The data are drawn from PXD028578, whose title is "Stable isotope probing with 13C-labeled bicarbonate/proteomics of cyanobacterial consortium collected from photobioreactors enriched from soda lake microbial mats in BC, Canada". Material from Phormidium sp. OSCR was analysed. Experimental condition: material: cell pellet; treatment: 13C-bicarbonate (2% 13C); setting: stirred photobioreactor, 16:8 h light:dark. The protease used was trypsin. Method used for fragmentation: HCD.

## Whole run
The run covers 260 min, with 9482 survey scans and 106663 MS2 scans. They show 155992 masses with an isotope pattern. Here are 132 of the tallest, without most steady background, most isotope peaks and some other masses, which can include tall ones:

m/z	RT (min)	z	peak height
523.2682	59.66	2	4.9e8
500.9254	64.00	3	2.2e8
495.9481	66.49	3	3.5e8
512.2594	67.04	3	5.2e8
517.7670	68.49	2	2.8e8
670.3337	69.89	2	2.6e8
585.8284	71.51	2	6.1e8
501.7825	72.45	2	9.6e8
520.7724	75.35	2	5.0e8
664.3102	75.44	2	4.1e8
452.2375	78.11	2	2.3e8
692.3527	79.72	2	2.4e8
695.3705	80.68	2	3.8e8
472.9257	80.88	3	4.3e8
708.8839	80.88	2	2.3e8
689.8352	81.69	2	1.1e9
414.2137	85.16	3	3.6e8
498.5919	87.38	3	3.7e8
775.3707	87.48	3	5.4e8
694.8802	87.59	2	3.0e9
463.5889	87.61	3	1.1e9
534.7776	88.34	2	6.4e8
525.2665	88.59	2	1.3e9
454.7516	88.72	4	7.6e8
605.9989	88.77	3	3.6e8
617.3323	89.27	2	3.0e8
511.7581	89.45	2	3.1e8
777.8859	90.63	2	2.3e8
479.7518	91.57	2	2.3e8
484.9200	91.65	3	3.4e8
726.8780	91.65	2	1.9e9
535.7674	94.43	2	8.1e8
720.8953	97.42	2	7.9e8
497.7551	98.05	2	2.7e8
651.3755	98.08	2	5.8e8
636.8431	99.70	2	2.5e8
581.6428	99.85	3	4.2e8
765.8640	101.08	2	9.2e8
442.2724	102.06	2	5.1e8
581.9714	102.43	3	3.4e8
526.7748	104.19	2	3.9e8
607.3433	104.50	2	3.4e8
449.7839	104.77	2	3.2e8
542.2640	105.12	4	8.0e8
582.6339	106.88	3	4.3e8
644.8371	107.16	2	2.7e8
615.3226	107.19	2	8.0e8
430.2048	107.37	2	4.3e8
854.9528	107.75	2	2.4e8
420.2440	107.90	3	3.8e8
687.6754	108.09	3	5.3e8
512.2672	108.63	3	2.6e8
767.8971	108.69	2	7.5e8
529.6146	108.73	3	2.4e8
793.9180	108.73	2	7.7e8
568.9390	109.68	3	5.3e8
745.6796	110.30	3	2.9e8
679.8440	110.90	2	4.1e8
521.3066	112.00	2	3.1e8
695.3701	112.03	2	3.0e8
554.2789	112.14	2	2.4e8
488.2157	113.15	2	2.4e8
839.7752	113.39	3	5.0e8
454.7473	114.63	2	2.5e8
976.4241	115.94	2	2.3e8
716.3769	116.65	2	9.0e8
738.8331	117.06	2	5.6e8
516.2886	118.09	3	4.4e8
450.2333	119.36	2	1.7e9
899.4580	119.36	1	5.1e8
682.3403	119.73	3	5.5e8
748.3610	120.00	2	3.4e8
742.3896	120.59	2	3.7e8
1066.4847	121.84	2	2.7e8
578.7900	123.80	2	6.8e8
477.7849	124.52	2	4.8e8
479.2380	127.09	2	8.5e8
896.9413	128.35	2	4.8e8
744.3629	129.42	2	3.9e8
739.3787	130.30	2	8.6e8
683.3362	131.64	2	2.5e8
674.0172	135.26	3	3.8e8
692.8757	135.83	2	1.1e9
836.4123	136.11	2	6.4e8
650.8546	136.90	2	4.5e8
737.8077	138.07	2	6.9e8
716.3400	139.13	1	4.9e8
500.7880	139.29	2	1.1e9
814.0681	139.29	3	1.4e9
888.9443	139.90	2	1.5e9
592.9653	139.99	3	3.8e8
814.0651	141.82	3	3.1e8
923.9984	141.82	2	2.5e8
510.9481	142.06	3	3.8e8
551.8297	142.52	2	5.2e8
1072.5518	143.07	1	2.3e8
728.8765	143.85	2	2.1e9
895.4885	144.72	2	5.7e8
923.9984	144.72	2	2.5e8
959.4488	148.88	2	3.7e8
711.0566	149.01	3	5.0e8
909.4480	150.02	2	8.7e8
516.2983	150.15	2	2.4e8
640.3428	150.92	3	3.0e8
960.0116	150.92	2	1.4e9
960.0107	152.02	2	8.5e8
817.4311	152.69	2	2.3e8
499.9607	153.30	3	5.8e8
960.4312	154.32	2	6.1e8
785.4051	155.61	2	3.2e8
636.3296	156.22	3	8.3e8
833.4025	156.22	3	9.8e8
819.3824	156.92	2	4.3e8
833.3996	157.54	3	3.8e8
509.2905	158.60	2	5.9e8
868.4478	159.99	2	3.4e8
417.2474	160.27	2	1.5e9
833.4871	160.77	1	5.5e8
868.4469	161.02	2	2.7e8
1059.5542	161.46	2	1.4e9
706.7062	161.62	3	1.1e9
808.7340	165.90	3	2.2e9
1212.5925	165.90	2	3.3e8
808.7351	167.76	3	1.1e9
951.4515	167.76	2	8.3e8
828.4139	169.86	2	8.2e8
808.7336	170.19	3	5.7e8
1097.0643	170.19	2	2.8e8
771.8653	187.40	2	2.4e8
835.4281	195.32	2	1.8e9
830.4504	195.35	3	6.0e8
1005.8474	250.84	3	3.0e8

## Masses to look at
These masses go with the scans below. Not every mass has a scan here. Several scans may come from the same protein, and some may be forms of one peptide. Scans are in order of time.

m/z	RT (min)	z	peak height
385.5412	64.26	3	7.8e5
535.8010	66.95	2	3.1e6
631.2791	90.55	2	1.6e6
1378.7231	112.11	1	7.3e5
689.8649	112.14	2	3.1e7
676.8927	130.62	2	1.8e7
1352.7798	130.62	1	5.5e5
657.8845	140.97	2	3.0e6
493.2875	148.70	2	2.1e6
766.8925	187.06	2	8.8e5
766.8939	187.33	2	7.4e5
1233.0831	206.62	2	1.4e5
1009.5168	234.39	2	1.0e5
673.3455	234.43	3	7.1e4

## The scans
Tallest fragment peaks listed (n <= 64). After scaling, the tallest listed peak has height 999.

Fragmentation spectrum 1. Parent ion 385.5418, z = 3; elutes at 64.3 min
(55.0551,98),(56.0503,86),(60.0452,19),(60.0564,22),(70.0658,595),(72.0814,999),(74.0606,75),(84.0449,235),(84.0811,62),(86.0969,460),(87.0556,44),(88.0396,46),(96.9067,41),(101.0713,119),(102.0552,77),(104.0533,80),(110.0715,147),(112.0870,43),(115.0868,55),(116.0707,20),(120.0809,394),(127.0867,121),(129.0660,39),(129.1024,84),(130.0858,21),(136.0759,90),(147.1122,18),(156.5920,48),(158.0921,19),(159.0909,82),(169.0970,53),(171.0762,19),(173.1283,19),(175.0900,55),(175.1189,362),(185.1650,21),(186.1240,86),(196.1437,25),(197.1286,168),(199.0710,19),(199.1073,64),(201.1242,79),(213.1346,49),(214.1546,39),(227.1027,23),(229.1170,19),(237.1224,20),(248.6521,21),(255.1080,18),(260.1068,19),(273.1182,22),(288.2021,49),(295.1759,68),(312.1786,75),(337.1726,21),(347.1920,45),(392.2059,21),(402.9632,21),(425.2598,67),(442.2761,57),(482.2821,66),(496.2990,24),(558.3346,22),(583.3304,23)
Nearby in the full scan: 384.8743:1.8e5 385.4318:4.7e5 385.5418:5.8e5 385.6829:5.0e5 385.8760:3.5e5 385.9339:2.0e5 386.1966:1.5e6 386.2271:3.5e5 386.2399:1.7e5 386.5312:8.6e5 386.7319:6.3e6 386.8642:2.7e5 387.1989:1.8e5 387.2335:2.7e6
Possible identities:
1. QLAMQTGLHR (confidence 95%)
Assigned peaks: 74.0606 -> immonium T | 84.0449 -> immonium Q-NH3 | 86.0969 -> immonium L/I | 101.0713 -> a1+ | 104.0533 -> immonium M | 110.0715 -> immonium H | 112.0870 -> immonium R-NH3 | 156.5920 -> y2++ | 158.0921 -> y1-NH3+ | 175.1189 -> y1+ | 213.1346 -> y3++ | 214.1546 -> a2+ | 295.1759 -> b3-H2O+ | 312.1786 -> y2+ | 347.1920 -> y6-H2O++ | 425.2598 -> y3+ | 482.2821 -> y4+ | 583.3304 -> y5+

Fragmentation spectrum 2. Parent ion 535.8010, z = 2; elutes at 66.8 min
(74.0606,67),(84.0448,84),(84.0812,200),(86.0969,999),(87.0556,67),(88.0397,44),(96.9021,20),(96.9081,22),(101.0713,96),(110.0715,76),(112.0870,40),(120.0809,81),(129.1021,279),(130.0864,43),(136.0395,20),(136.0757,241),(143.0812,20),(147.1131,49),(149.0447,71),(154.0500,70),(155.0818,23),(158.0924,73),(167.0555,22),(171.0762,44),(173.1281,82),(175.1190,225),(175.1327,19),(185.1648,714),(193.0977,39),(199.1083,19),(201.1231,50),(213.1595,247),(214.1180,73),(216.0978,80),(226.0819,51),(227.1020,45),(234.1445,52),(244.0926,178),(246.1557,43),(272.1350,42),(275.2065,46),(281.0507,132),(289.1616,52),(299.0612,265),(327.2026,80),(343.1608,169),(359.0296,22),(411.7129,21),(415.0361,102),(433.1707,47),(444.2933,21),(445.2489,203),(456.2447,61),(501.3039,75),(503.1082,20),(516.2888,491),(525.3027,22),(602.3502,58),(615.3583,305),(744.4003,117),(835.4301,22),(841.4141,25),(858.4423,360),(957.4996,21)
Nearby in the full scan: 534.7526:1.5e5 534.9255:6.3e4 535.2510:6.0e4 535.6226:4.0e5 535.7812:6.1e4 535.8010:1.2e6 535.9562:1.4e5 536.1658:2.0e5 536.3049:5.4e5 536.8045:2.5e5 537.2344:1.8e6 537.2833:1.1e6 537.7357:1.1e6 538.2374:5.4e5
Possible identities:
1. IVNEVAGVNR (confidence 99%)
Assigned peaks: 84.0448 -> immonium E-H2O | 86.0969 -> immonium L/I | 87.0556 -> immonium N | 112.0870 -> immonium R-NH3 | 158.0924 -> y1-NH3+ | 175.1190 -> y1+ | 185.1648 -> a2+ | 213.1595 -> b2+ | 214.1180 -> int(VN) | 216.0978 -> int(NE-CO) | 226.0819 -> int(NE-H2O) | 244.0926 -> int(NE) | 272.1350 -> y2-NH3+ | 289.1616 -> y2+ | 327.2026 -> b3+ | 343.1608 -> int(VNE) | 445.2489 -> y4+ | 456.2447 -> b4+ | 516.2888 -> y5+ | 615.3583 -> y6+ | 744.4003 -> y7+ | 841.4141 -> y8-NH3+ | 858.4423 -> y8+

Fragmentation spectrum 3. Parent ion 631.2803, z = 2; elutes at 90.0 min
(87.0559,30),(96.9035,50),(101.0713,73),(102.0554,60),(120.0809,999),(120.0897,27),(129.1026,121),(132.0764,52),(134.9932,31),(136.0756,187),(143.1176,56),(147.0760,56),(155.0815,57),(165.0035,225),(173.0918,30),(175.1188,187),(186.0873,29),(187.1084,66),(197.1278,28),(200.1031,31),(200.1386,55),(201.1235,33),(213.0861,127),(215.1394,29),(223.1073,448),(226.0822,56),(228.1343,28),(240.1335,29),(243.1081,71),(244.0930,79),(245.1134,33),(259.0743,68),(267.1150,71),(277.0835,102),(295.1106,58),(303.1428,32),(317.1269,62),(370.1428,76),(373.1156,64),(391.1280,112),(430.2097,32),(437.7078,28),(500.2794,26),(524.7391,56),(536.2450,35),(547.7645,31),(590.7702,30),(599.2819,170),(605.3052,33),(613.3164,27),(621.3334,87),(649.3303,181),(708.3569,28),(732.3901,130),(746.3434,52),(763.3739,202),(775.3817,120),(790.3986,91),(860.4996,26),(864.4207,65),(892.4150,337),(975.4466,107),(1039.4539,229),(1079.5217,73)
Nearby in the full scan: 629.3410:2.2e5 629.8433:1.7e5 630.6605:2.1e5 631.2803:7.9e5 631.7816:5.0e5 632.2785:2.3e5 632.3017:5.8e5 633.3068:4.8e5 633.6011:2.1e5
Possible identities:
1. YRDTINEM(ox)FG (confidence 99%)
Assigned peaks: 87.0559 -> immonium N | 102.0554 -> immonium E | 120.0809 -> immonium F | 136.0756 -> immonium Y | 197.1278 -> int(TI-H2O) | 200.1386 -> int(IN-CO) | 215.1394 -> int(TI) | 223.1073 -> y2+ | 226.0822 -> int(NE-H2O) | 228.1343 -> int(IN) | 244.0930 -> int(NE) | 259.0743 -> int(EM(ox)-H2O) | 267.1150 -> int(M(ox)F-CO) | 277.0835 -> int(EM(ox)) | 295.1106 -> int(M(ox)F) | 303.1428 -> b2-NH3+ | 370.1428 -> y3+ | 373.1156 -> int(NEM(ox)-H2O) | 391.1280 -> int(NEM(ox)) | 437.7078 -> b7-H2O++ | 536.2450 -> b4+ | 599.2819 -> parent-CH4SO++ | 621.3334 -> a5+ | 649.3303 -> b5+ | 746.3434 -> b6-NH3+ | 763.3739 -> b6+ | 864.4207 -> a7+ | 892.4150 -> b7+ | 975.4466 -> b8-CH4SO+ | 1039.4539 -> b8+

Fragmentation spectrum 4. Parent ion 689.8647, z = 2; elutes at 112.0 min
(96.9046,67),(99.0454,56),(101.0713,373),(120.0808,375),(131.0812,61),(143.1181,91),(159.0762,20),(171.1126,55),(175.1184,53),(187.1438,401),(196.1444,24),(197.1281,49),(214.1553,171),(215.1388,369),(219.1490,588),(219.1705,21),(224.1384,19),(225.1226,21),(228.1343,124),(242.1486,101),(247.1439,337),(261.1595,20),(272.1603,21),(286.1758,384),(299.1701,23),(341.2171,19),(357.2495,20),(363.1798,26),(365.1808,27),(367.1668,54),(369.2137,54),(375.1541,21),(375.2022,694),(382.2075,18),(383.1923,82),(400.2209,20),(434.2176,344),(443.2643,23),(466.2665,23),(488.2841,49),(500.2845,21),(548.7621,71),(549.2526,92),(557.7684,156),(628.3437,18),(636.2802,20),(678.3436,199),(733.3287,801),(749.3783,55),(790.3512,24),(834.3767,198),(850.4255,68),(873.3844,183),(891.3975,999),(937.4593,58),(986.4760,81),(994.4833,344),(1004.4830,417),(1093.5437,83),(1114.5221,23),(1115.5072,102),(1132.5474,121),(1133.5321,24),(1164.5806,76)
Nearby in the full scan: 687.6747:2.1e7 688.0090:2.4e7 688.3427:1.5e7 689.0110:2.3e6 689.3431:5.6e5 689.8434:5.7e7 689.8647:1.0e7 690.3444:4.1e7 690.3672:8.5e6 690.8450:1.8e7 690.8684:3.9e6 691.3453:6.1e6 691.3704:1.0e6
Possible identities:
1. TLAVGSTAPDFTAK (confidence 99%)
Assigned peaks: 120.0808 -> immonium F | 187.1438 -> a2+ | 197.1281 -> b2-H2O+ | 215.1388 -> b2+ | 228.1343 -> int(AVG) | 286.1758 -> b3+ | 341.2171 -> int(LAVG) | 466.2665 -> y4+ | 678.3436 -> y6+ | 749.3783 -> y7+ | 850.4255 -> y8+ | 937.4593 -> y9+ | 994.4833 -> y10+ | 1093.5437 -> y11+ | 1164.5806 -> y12+
Likely co-fragmented peptide: FVQLGTPSDAGMR, charge 2, m/z 689.84; its peaks: 175.1184 -> y1+ | 247.1439 -> b2+ | 363.1798 -> y3+ | 375.2022 -> b3+ | 434.2176 -> y4+ | 488.2841 -> b4+ | 733.3287 -> y7+ | 834.3767 -> y8+ | 891.3975 -> y9+ | 1004.4830 -> y10+

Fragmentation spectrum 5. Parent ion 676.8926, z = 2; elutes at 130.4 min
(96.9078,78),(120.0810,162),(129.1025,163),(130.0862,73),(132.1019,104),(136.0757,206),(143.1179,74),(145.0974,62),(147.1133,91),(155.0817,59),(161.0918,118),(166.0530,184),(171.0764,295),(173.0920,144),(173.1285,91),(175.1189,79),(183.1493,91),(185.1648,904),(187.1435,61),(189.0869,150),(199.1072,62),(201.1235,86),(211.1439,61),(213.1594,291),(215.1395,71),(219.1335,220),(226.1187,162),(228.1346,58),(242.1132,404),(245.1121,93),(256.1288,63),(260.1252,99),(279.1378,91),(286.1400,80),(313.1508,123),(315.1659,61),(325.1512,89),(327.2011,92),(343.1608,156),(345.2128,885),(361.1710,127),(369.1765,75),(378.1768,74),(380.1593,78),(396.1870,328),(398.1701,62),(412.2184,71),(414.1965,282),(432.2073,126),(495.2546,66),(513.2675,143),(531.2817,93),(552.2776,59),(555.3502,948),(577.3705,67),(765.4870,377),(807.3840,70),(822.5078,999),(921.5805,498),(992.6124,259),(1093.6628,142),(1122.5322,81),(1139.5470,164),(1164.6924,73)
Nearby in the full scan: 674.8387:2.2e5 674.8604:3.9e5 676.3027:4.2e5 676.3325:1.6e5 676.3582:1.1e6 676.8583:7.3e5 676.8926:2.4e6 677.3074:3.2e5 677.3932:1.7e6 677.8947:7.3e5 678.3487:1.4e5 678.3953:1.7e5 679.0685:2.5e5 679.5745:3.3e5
Possible identities:
1. TSATAVGPIPLPTK (confidence 99%)
Assigned peaks: 129.1025 -> y1-H2O+ | 130.0862 -> y1-NH3+ | 145.0974 -> int(AT-CO) | 147.1133 -> y1+ | 155.0817 -> int(GP) | 161.0918 -> a2+ | 171.0764 -> b2-H2O+ | 173.0920 -> int(AT) | 183.1493 -> int(PI-CO) | 189.0869 -> b2+ | 199.1072 -> int(PT) | 211.1439 -> int(PI) | 228.1346 -> int(AVG) | 242.1132 -> b3-H2O+ | 260.1252 -> b3+ | 327.2011 -> y3-H2O+ | 343.1608 -> b4-H2O+ | 345.2128 -> y3+ | 361.1710 -> b4+ | 414.1965 -> b5-H2O+ | 432.2073 -> b5+ | 513.2675 -> b6-H2O+ | 531.2817 -> b6+ | 555.3502 -> y5+ | 765.4870 -> y7+ | 822.5078 -> y8+ | 921.5805 -> y9+ | 992.6124 -> y10+ | 1093.6628 -> y11+ | 1164.6924 -> y12+

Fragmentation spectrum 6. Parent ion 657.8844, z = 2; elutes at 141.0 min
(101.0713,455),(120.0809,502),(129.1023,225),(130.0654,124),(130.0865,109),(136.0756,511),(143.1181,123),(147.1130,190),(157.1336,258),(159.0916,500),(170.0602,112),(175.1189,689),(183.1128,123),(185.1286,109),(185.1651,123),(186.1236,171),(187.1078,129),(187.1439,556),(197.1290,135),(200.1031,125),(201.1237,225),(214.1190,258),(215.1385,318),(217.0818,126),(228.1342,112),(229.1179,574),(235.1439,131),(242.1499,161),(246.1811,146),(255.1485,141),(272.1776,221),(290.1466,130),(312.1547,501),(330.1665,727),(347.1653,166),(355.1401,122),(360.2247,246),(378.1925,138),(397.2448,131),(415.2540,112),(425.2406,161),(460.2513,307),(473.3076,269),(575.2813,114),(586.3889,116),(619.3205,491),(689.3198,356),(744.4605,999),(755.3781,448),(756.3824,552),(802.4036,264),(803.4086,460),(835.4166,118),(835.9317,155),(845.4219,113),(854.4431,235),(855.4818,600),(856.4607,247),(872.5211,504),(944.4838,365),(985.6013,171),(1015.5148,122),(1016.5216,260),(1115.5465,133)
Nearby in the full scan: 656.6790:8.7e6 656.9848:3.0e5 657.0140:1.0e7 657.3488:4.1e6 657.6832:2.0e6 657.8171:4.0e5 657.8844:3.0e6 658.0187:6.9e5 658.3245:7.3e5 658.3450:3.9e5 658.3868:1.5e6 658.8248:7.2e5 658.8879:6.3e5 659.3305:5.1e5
Possible identities:
1. LDTLQGTILNVK (confidence 99%)
Assigned peaks: 101.0713 -> immonium Q | 129.1023 -> y1-H2O+ | 130.0865 -> y1-NH3+ | 147.1130 -> y1+ | 201.1237 -> a2+ | 229.1179 -> b2+ | 246.1811 -> y2+ | 312.1547 -> b3-H2O+ | 330.1665 -> b3+ | 360.2247 -> y3+ | 425.2406 -> b4-H2O+ | 473.3076 -> y4+ | 586.3889 -> y5+ | 744.4605 -> y7+ | 855.4818 -> y8-NH3+ | 872.5211 -> y8+ | 985.6013 -> y9+
Likely co-fragmented peptide: LRGNAQDVVNVINDIGDR, charge 3, m/z 656.68; its peaks: 175.1189 -> y1+ | 290.1466 -> y2+ | 347.1653 -> y3+ | 460.2513 -> y4+ | 575.2813 -> y5+ | 689.3198 -> y6+ | 755.3781 -> b7+ | 802.4036 -> y7+ | 854.4431 -> b8+ | 1015.5148 -> y9+

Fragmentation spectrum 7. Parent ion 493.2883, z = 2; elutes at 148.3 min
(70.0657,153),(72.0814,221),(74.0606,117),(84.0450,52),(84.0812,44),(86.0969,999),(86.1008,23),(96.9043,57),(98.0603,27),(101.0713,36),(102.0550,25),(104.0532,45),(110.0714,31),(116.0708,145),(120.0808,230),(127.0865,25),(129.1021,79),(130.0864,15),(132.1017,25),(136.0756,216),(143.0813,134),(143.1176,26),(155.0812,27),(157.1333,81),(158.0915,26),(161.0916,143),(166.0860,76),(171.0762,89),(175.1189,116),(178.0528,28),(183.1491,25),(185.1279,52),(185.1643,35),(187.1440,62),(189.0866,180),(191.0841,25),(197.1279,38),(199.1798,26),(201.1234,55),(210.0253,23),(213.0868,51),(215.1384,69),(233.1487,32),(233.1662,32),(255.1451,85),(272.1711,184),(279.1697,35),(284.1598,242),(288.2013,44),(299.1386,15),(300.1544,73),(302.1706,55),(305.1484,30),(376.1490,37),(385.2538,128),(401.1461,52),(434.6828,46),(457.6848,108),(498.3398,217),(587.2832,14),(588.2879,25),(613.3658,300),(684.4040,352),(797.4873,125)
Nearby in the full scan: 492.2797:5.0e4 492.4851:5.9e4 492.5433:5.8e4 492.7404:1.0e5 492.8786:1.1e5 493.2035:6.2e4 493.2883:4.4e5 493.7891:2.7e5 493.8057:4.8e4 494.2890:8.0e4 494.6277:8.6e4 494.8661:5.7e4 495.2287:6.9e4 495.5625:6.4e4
Possible identities:
1. STLADLIPR (confidence 95%)
Assigned peaks: 70.0657 -> immonium P | 74.0606 -> immonium T | 86.0969 -> immonium L/I | 157.1333 -> int(LA-CO) | 158.0915 -> y1-NH3+ | 161.0916 -> a2+ | 171.0762 -> b2-H2O+ | 175.1189 -> y1+ | 185.1279 -> int(LA) | 187.1440 -> int(TL-CO) | 189.0866 -> b2+ | 197.1279 -> int(TL-H2O) | 215.1384 -> int(TL) | 255.1451 -> y2-NH3+ | 272.1711 -> y2+ | 284.1598 -> b3-H2O+ | 300.1544 -> int(LAD) | 302.1706 -> b3+ | 385.2538 -> y3+ | 498.3398 -> y4+ | 613.3658 -> y5+ | 684.4040 -> y6+ | 797.4873 -> y7+

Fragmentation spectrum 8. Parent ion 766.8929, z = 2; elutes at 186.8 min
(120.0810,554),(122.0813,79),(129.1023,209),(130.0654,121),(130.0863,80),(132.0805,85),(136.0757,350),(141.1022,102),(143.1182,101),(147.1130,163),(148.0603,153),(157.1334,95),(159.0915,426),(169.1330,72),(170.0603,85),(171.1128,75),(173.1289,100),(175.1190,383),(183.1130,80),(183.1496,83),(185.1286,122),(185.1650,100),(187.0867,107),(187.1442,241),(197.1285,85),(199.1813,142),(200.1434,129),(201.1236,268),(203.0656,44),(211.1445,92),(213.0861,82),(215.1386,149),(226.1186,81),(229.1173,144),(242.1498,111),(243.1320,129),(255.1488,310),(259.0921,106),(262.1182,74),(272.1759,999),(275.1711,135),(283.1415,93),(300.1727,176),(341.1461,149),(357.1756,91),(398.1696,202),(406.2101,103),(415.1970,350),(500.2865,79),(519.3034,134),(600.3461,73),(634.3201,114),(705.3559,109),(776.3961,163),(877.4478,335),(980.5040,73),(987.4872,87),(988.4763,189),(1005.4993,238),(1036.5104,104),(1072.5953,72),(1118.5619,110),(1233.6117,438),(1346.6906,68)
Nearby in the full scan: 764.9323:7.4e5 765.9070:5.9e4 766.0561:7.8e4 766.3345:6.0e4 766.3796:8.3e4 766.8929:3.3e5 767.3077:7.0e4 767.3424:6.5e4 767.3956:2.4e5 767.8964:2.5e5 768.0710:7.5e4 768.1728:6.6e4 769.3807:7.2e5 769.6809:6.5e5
Possible identities:
1. WIDIQTAADLMGAK (confidence 99%)
Assigned peaks: 129.1023 -> y1-H2O+ | 130.0863 -> y1-NH3+ | 147.1130 -> y1+ | 159.0915 -> immonium W | 201.1236 -> y2-NH3+ | 229.1173 -> int(ID) | 242.1498 -> int(IQ) | 272.1759 -> a2+ | 275.1711 -> y3+ | 300.1727 -> b2+ | 357.1756 -> int(DIQ) | 406.2101 -> y4+ | 415.1970 -> b3+ | 519.3034 -> y5+ | 634.3201 -> y6+ | 705.3559 -> y7+ | 776.3961 -> y8+ | 877.4478 -> y9+ | 987.4872 -> y10-H2O+ | 988.4763 -> y10-NH3+ | 1005.4993 -> y10+ | 1233.6117 -> y12+ | 1346.6906 -> y13+

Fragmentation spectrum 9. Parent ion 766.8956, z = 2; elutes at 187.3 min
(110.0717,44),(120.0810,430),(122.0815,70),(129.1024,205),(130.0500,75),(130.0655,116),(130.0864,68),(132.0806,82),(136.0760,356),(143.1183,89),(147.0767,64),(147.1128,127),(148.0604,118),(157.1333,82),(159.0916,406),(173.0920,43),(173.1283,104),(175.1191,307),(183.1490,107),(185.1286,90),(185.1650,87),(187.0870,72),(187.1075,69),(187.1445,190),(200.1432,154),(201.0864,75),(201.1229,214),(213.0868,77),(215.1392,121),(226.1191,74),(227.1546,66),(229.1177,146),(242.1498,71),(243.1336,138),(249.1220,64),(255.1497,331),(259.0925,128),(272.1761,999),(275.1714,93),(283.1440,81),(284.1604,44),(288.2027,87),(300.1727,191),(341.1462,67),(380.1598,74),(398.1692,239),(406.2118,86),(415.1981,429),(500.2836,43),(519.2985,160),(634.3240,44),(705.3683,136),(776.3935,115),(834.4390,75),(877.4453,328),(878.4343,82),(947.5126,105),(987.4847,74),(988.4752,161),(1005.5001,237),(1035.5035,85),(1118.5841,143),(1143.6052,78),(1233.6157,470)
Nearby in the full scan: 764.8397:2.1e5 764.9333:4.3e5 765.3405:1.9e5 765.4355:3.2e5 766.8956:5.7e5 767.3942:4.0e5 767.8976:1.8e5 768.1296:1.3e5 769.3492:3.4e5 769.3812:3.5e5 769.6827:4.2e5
The same precursor as scan 8. Recurring here: scan 8's y3+, y4+, y5+, y6+, y8+, y9+, y10+ and y12+.
Possible identities:
1. WIDIQTAADLMGAK (confidence 99%)
Assigned peaks: 129.1024 -> y1-H2O+ | 130.0864 -> y1-NH3+ | 147.1128 -> y1+ | 159.0916 -> immonium W | 173.0920 -> int(TA) | 201.1229 -> y2-NH3+ | 229.1177 -> int(ID) | 242.1498 -> int(IQ) | 272.1761 -> a2+ | 275.1714 -> y3+ | 300.1727 -> b2+ | 406.2118 -> y4+ | 415.1981 -> b3+ | 519.2985 -> y5+ | 634.3240 -> y6+ | 776.3935 -> y8+ | 877.4453 -> y9+ | 987.4847 -> y10-H2O+ | 988.4752 -> y10-NH3+ | 1005.5001 -> y10+ | 1118.5841 -> y11+ | 1233.6157 -> y12+

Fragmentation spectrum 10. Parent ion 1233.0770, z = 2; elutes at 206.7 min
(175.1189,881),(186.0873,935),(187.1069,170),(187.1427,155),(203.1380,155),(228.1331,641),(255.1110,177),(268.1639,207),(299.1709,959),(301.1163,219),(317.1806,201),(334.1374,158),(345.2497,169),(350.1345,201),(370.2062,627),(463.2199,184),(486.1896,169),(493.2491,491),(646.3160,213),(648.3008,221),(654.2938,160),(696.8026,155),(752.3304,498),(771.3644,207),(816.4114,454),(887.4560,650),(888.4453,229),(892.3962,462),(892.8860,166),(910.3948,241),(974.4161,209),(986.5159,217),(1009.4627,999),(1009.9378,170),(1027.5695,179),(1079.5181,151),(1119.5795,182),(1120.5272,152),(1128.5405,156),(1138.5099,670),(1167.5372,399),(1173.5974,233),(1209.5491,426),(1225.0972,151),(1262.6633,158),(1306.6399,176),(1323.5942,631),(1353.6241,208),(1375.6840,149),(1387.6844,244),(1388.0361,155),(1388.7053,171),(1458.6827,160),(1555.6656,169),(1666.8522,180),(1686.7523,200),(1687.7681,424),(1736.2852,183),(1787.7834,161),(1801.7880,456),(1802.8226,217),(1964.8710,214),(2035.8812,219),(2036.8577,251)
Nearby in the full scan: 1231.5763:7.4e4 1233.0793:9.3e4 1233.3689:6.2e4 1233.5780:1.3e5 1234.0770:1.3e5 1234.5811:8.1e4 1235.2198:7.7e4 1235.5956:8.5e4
Possible identities:
1. ANHGLSGDSAVEANSYLDYAINAL (confidence 99%)
Assigned peaks: 186.0873 -> b2+ | 203.1380 -> y2+ | 228.1331 -> int(IN) | 299.1709 -> y3-H2O+ | 317.1806 -> y3+ | 350.1345 -> int(DYA) | 370.2062 -> int(AINA) | 463.2199 -> int(LDYA) | 493.2491 -> b5+ | 696.8026 -> b15-H2O++ | 752.3304 -> b8+ | 892.3962 -> b10-H2O+ | 892.8860 -> b18-NH3++ | 910.3948 -> b10+ | 974.4161 -> b19-NH3++ | 1009.4627 -> b11+ | 1009.9378 -> b20-NH3++ | 1138.5099 -> b12+ | 1167.5372 -> b23++ | 1209.5491 -> b13+ | 1323.5942 -> b14+ | 1555.6656 -> b16-H2O+ | 1686.7523 -> b17+ | 1801.7880 -> b18+ | 1964.8710 -> b19+ | 2035.8812 -> b20+

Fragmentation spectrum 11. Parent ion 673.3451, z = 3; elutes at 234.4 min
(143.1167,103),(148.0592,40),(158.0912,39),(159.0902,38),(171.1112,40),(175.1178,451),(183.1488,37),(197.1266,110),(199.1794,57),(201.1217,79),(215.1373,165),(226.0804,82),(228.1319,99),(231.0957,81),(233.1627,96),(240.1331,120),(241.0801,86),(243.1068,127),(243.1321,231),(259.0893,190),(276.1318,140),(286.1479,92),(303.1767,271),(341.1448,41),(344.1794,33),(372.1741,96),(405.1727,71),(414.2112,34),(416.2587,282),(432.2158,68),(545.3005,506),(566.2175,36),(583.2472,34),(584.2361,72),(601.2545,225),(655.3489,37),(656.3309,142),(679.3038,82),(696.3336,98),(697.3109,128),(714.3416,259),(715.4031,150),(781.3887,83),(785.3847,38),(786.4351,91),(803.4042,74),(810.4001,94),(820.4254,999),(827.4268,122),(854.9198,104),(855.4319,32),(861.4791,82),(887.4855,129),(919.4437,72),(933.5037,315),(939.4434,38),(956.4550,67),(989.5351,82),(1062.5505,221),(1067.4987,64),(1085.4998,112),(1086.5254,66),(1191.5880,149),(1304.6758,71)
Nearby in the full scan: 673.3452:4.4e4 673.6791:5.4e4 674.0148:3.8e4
Possible identities:
1. NQGATEILEEIFQEIQR (confidence 99%)
Assigned peaks: 158.0912 -> y1-NH3+ | 175.1178 -> y1+ | 215.1373 -> int(EI-CO) | 226.0804 -> b2-NH3+ | 231.0957 -> int(TE) | 241.0801 -> int(EE-H2O) | 243.1068 -> b2+ | 243.1321 -> int(EI) | 259.0893 -> int(EE) | 276.1318 -> int(FQ) | 286.1479 -> y2-NH3+ | 303.1767 -> y2+ | 344.1794 -> int(TEI) | 372.1741 -> int(LEE) | 405.1727 -> int(FQE) | 416.2587 -> y3+ | 545.3005 -> y4+ | 583.2472 -> b6-H2O+ | 601.2545 -> b6+ | 655.3489 -> y5-H2O+ | 656.3309 -> y5-NH3+ | 696.3336 -> b7-H2O+ | 697.3109 -> b7-NH3+ | 714.3416 -> b7+ | 803.4042 -> y6-NH3+ | 810.4001 -> b8-NH3+ | 820.4254 -> y6+ | 827.4268 -> b8+ | 933.5037 -> y7+ | 939.4434 -> b9-NH3+ | 956.4550 -> b9+ | 1062.5505 -> y8+ | 1067.4987 -> b10-H2O+ | 1085.4998 -> b10+ | 1191.5880 -> y9+ | 1304.6758 -> y10+

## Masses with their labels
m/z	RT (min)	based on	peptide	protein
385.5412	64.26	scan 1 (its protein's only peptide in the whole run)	QLAMQTGLHR	Transcriptional regulator, GntR family (K9VPE7) (rests on one peptide)
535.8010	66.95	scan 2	IVNEVAGVNR	-
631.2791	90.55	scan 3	YRDTINEM(ox)FG	-
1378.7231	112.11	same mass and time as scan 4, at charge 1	TLAVGSTAPDFTAK	-
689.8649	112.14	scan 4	TLAVGSTAPDFTAK	-
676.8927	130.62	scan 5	TSATAVGPIPLPTK	-
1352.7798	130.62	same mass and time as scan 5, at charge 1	TSATAVGPIPLPTK	-
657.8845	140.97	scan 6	LDTLQGTILNVK	-
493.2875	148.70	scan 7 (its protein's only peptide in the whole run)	STLADLIPR	Xenobiotic-transporting ATPase (K9VL74) (rests on one peptide)
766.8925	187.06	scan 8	WIDIQTAADLMGAK	-
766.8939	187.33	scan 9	WIDIQTAADLMGAK	-
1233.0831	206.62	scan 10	ANHGLSGDSAVEANSYLDYAINAL	-
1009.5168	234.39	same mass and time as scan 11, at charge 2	NQGATEILEEIFQEIQR	-
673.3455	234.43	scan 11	NQGATEILEEIFQEIQR	-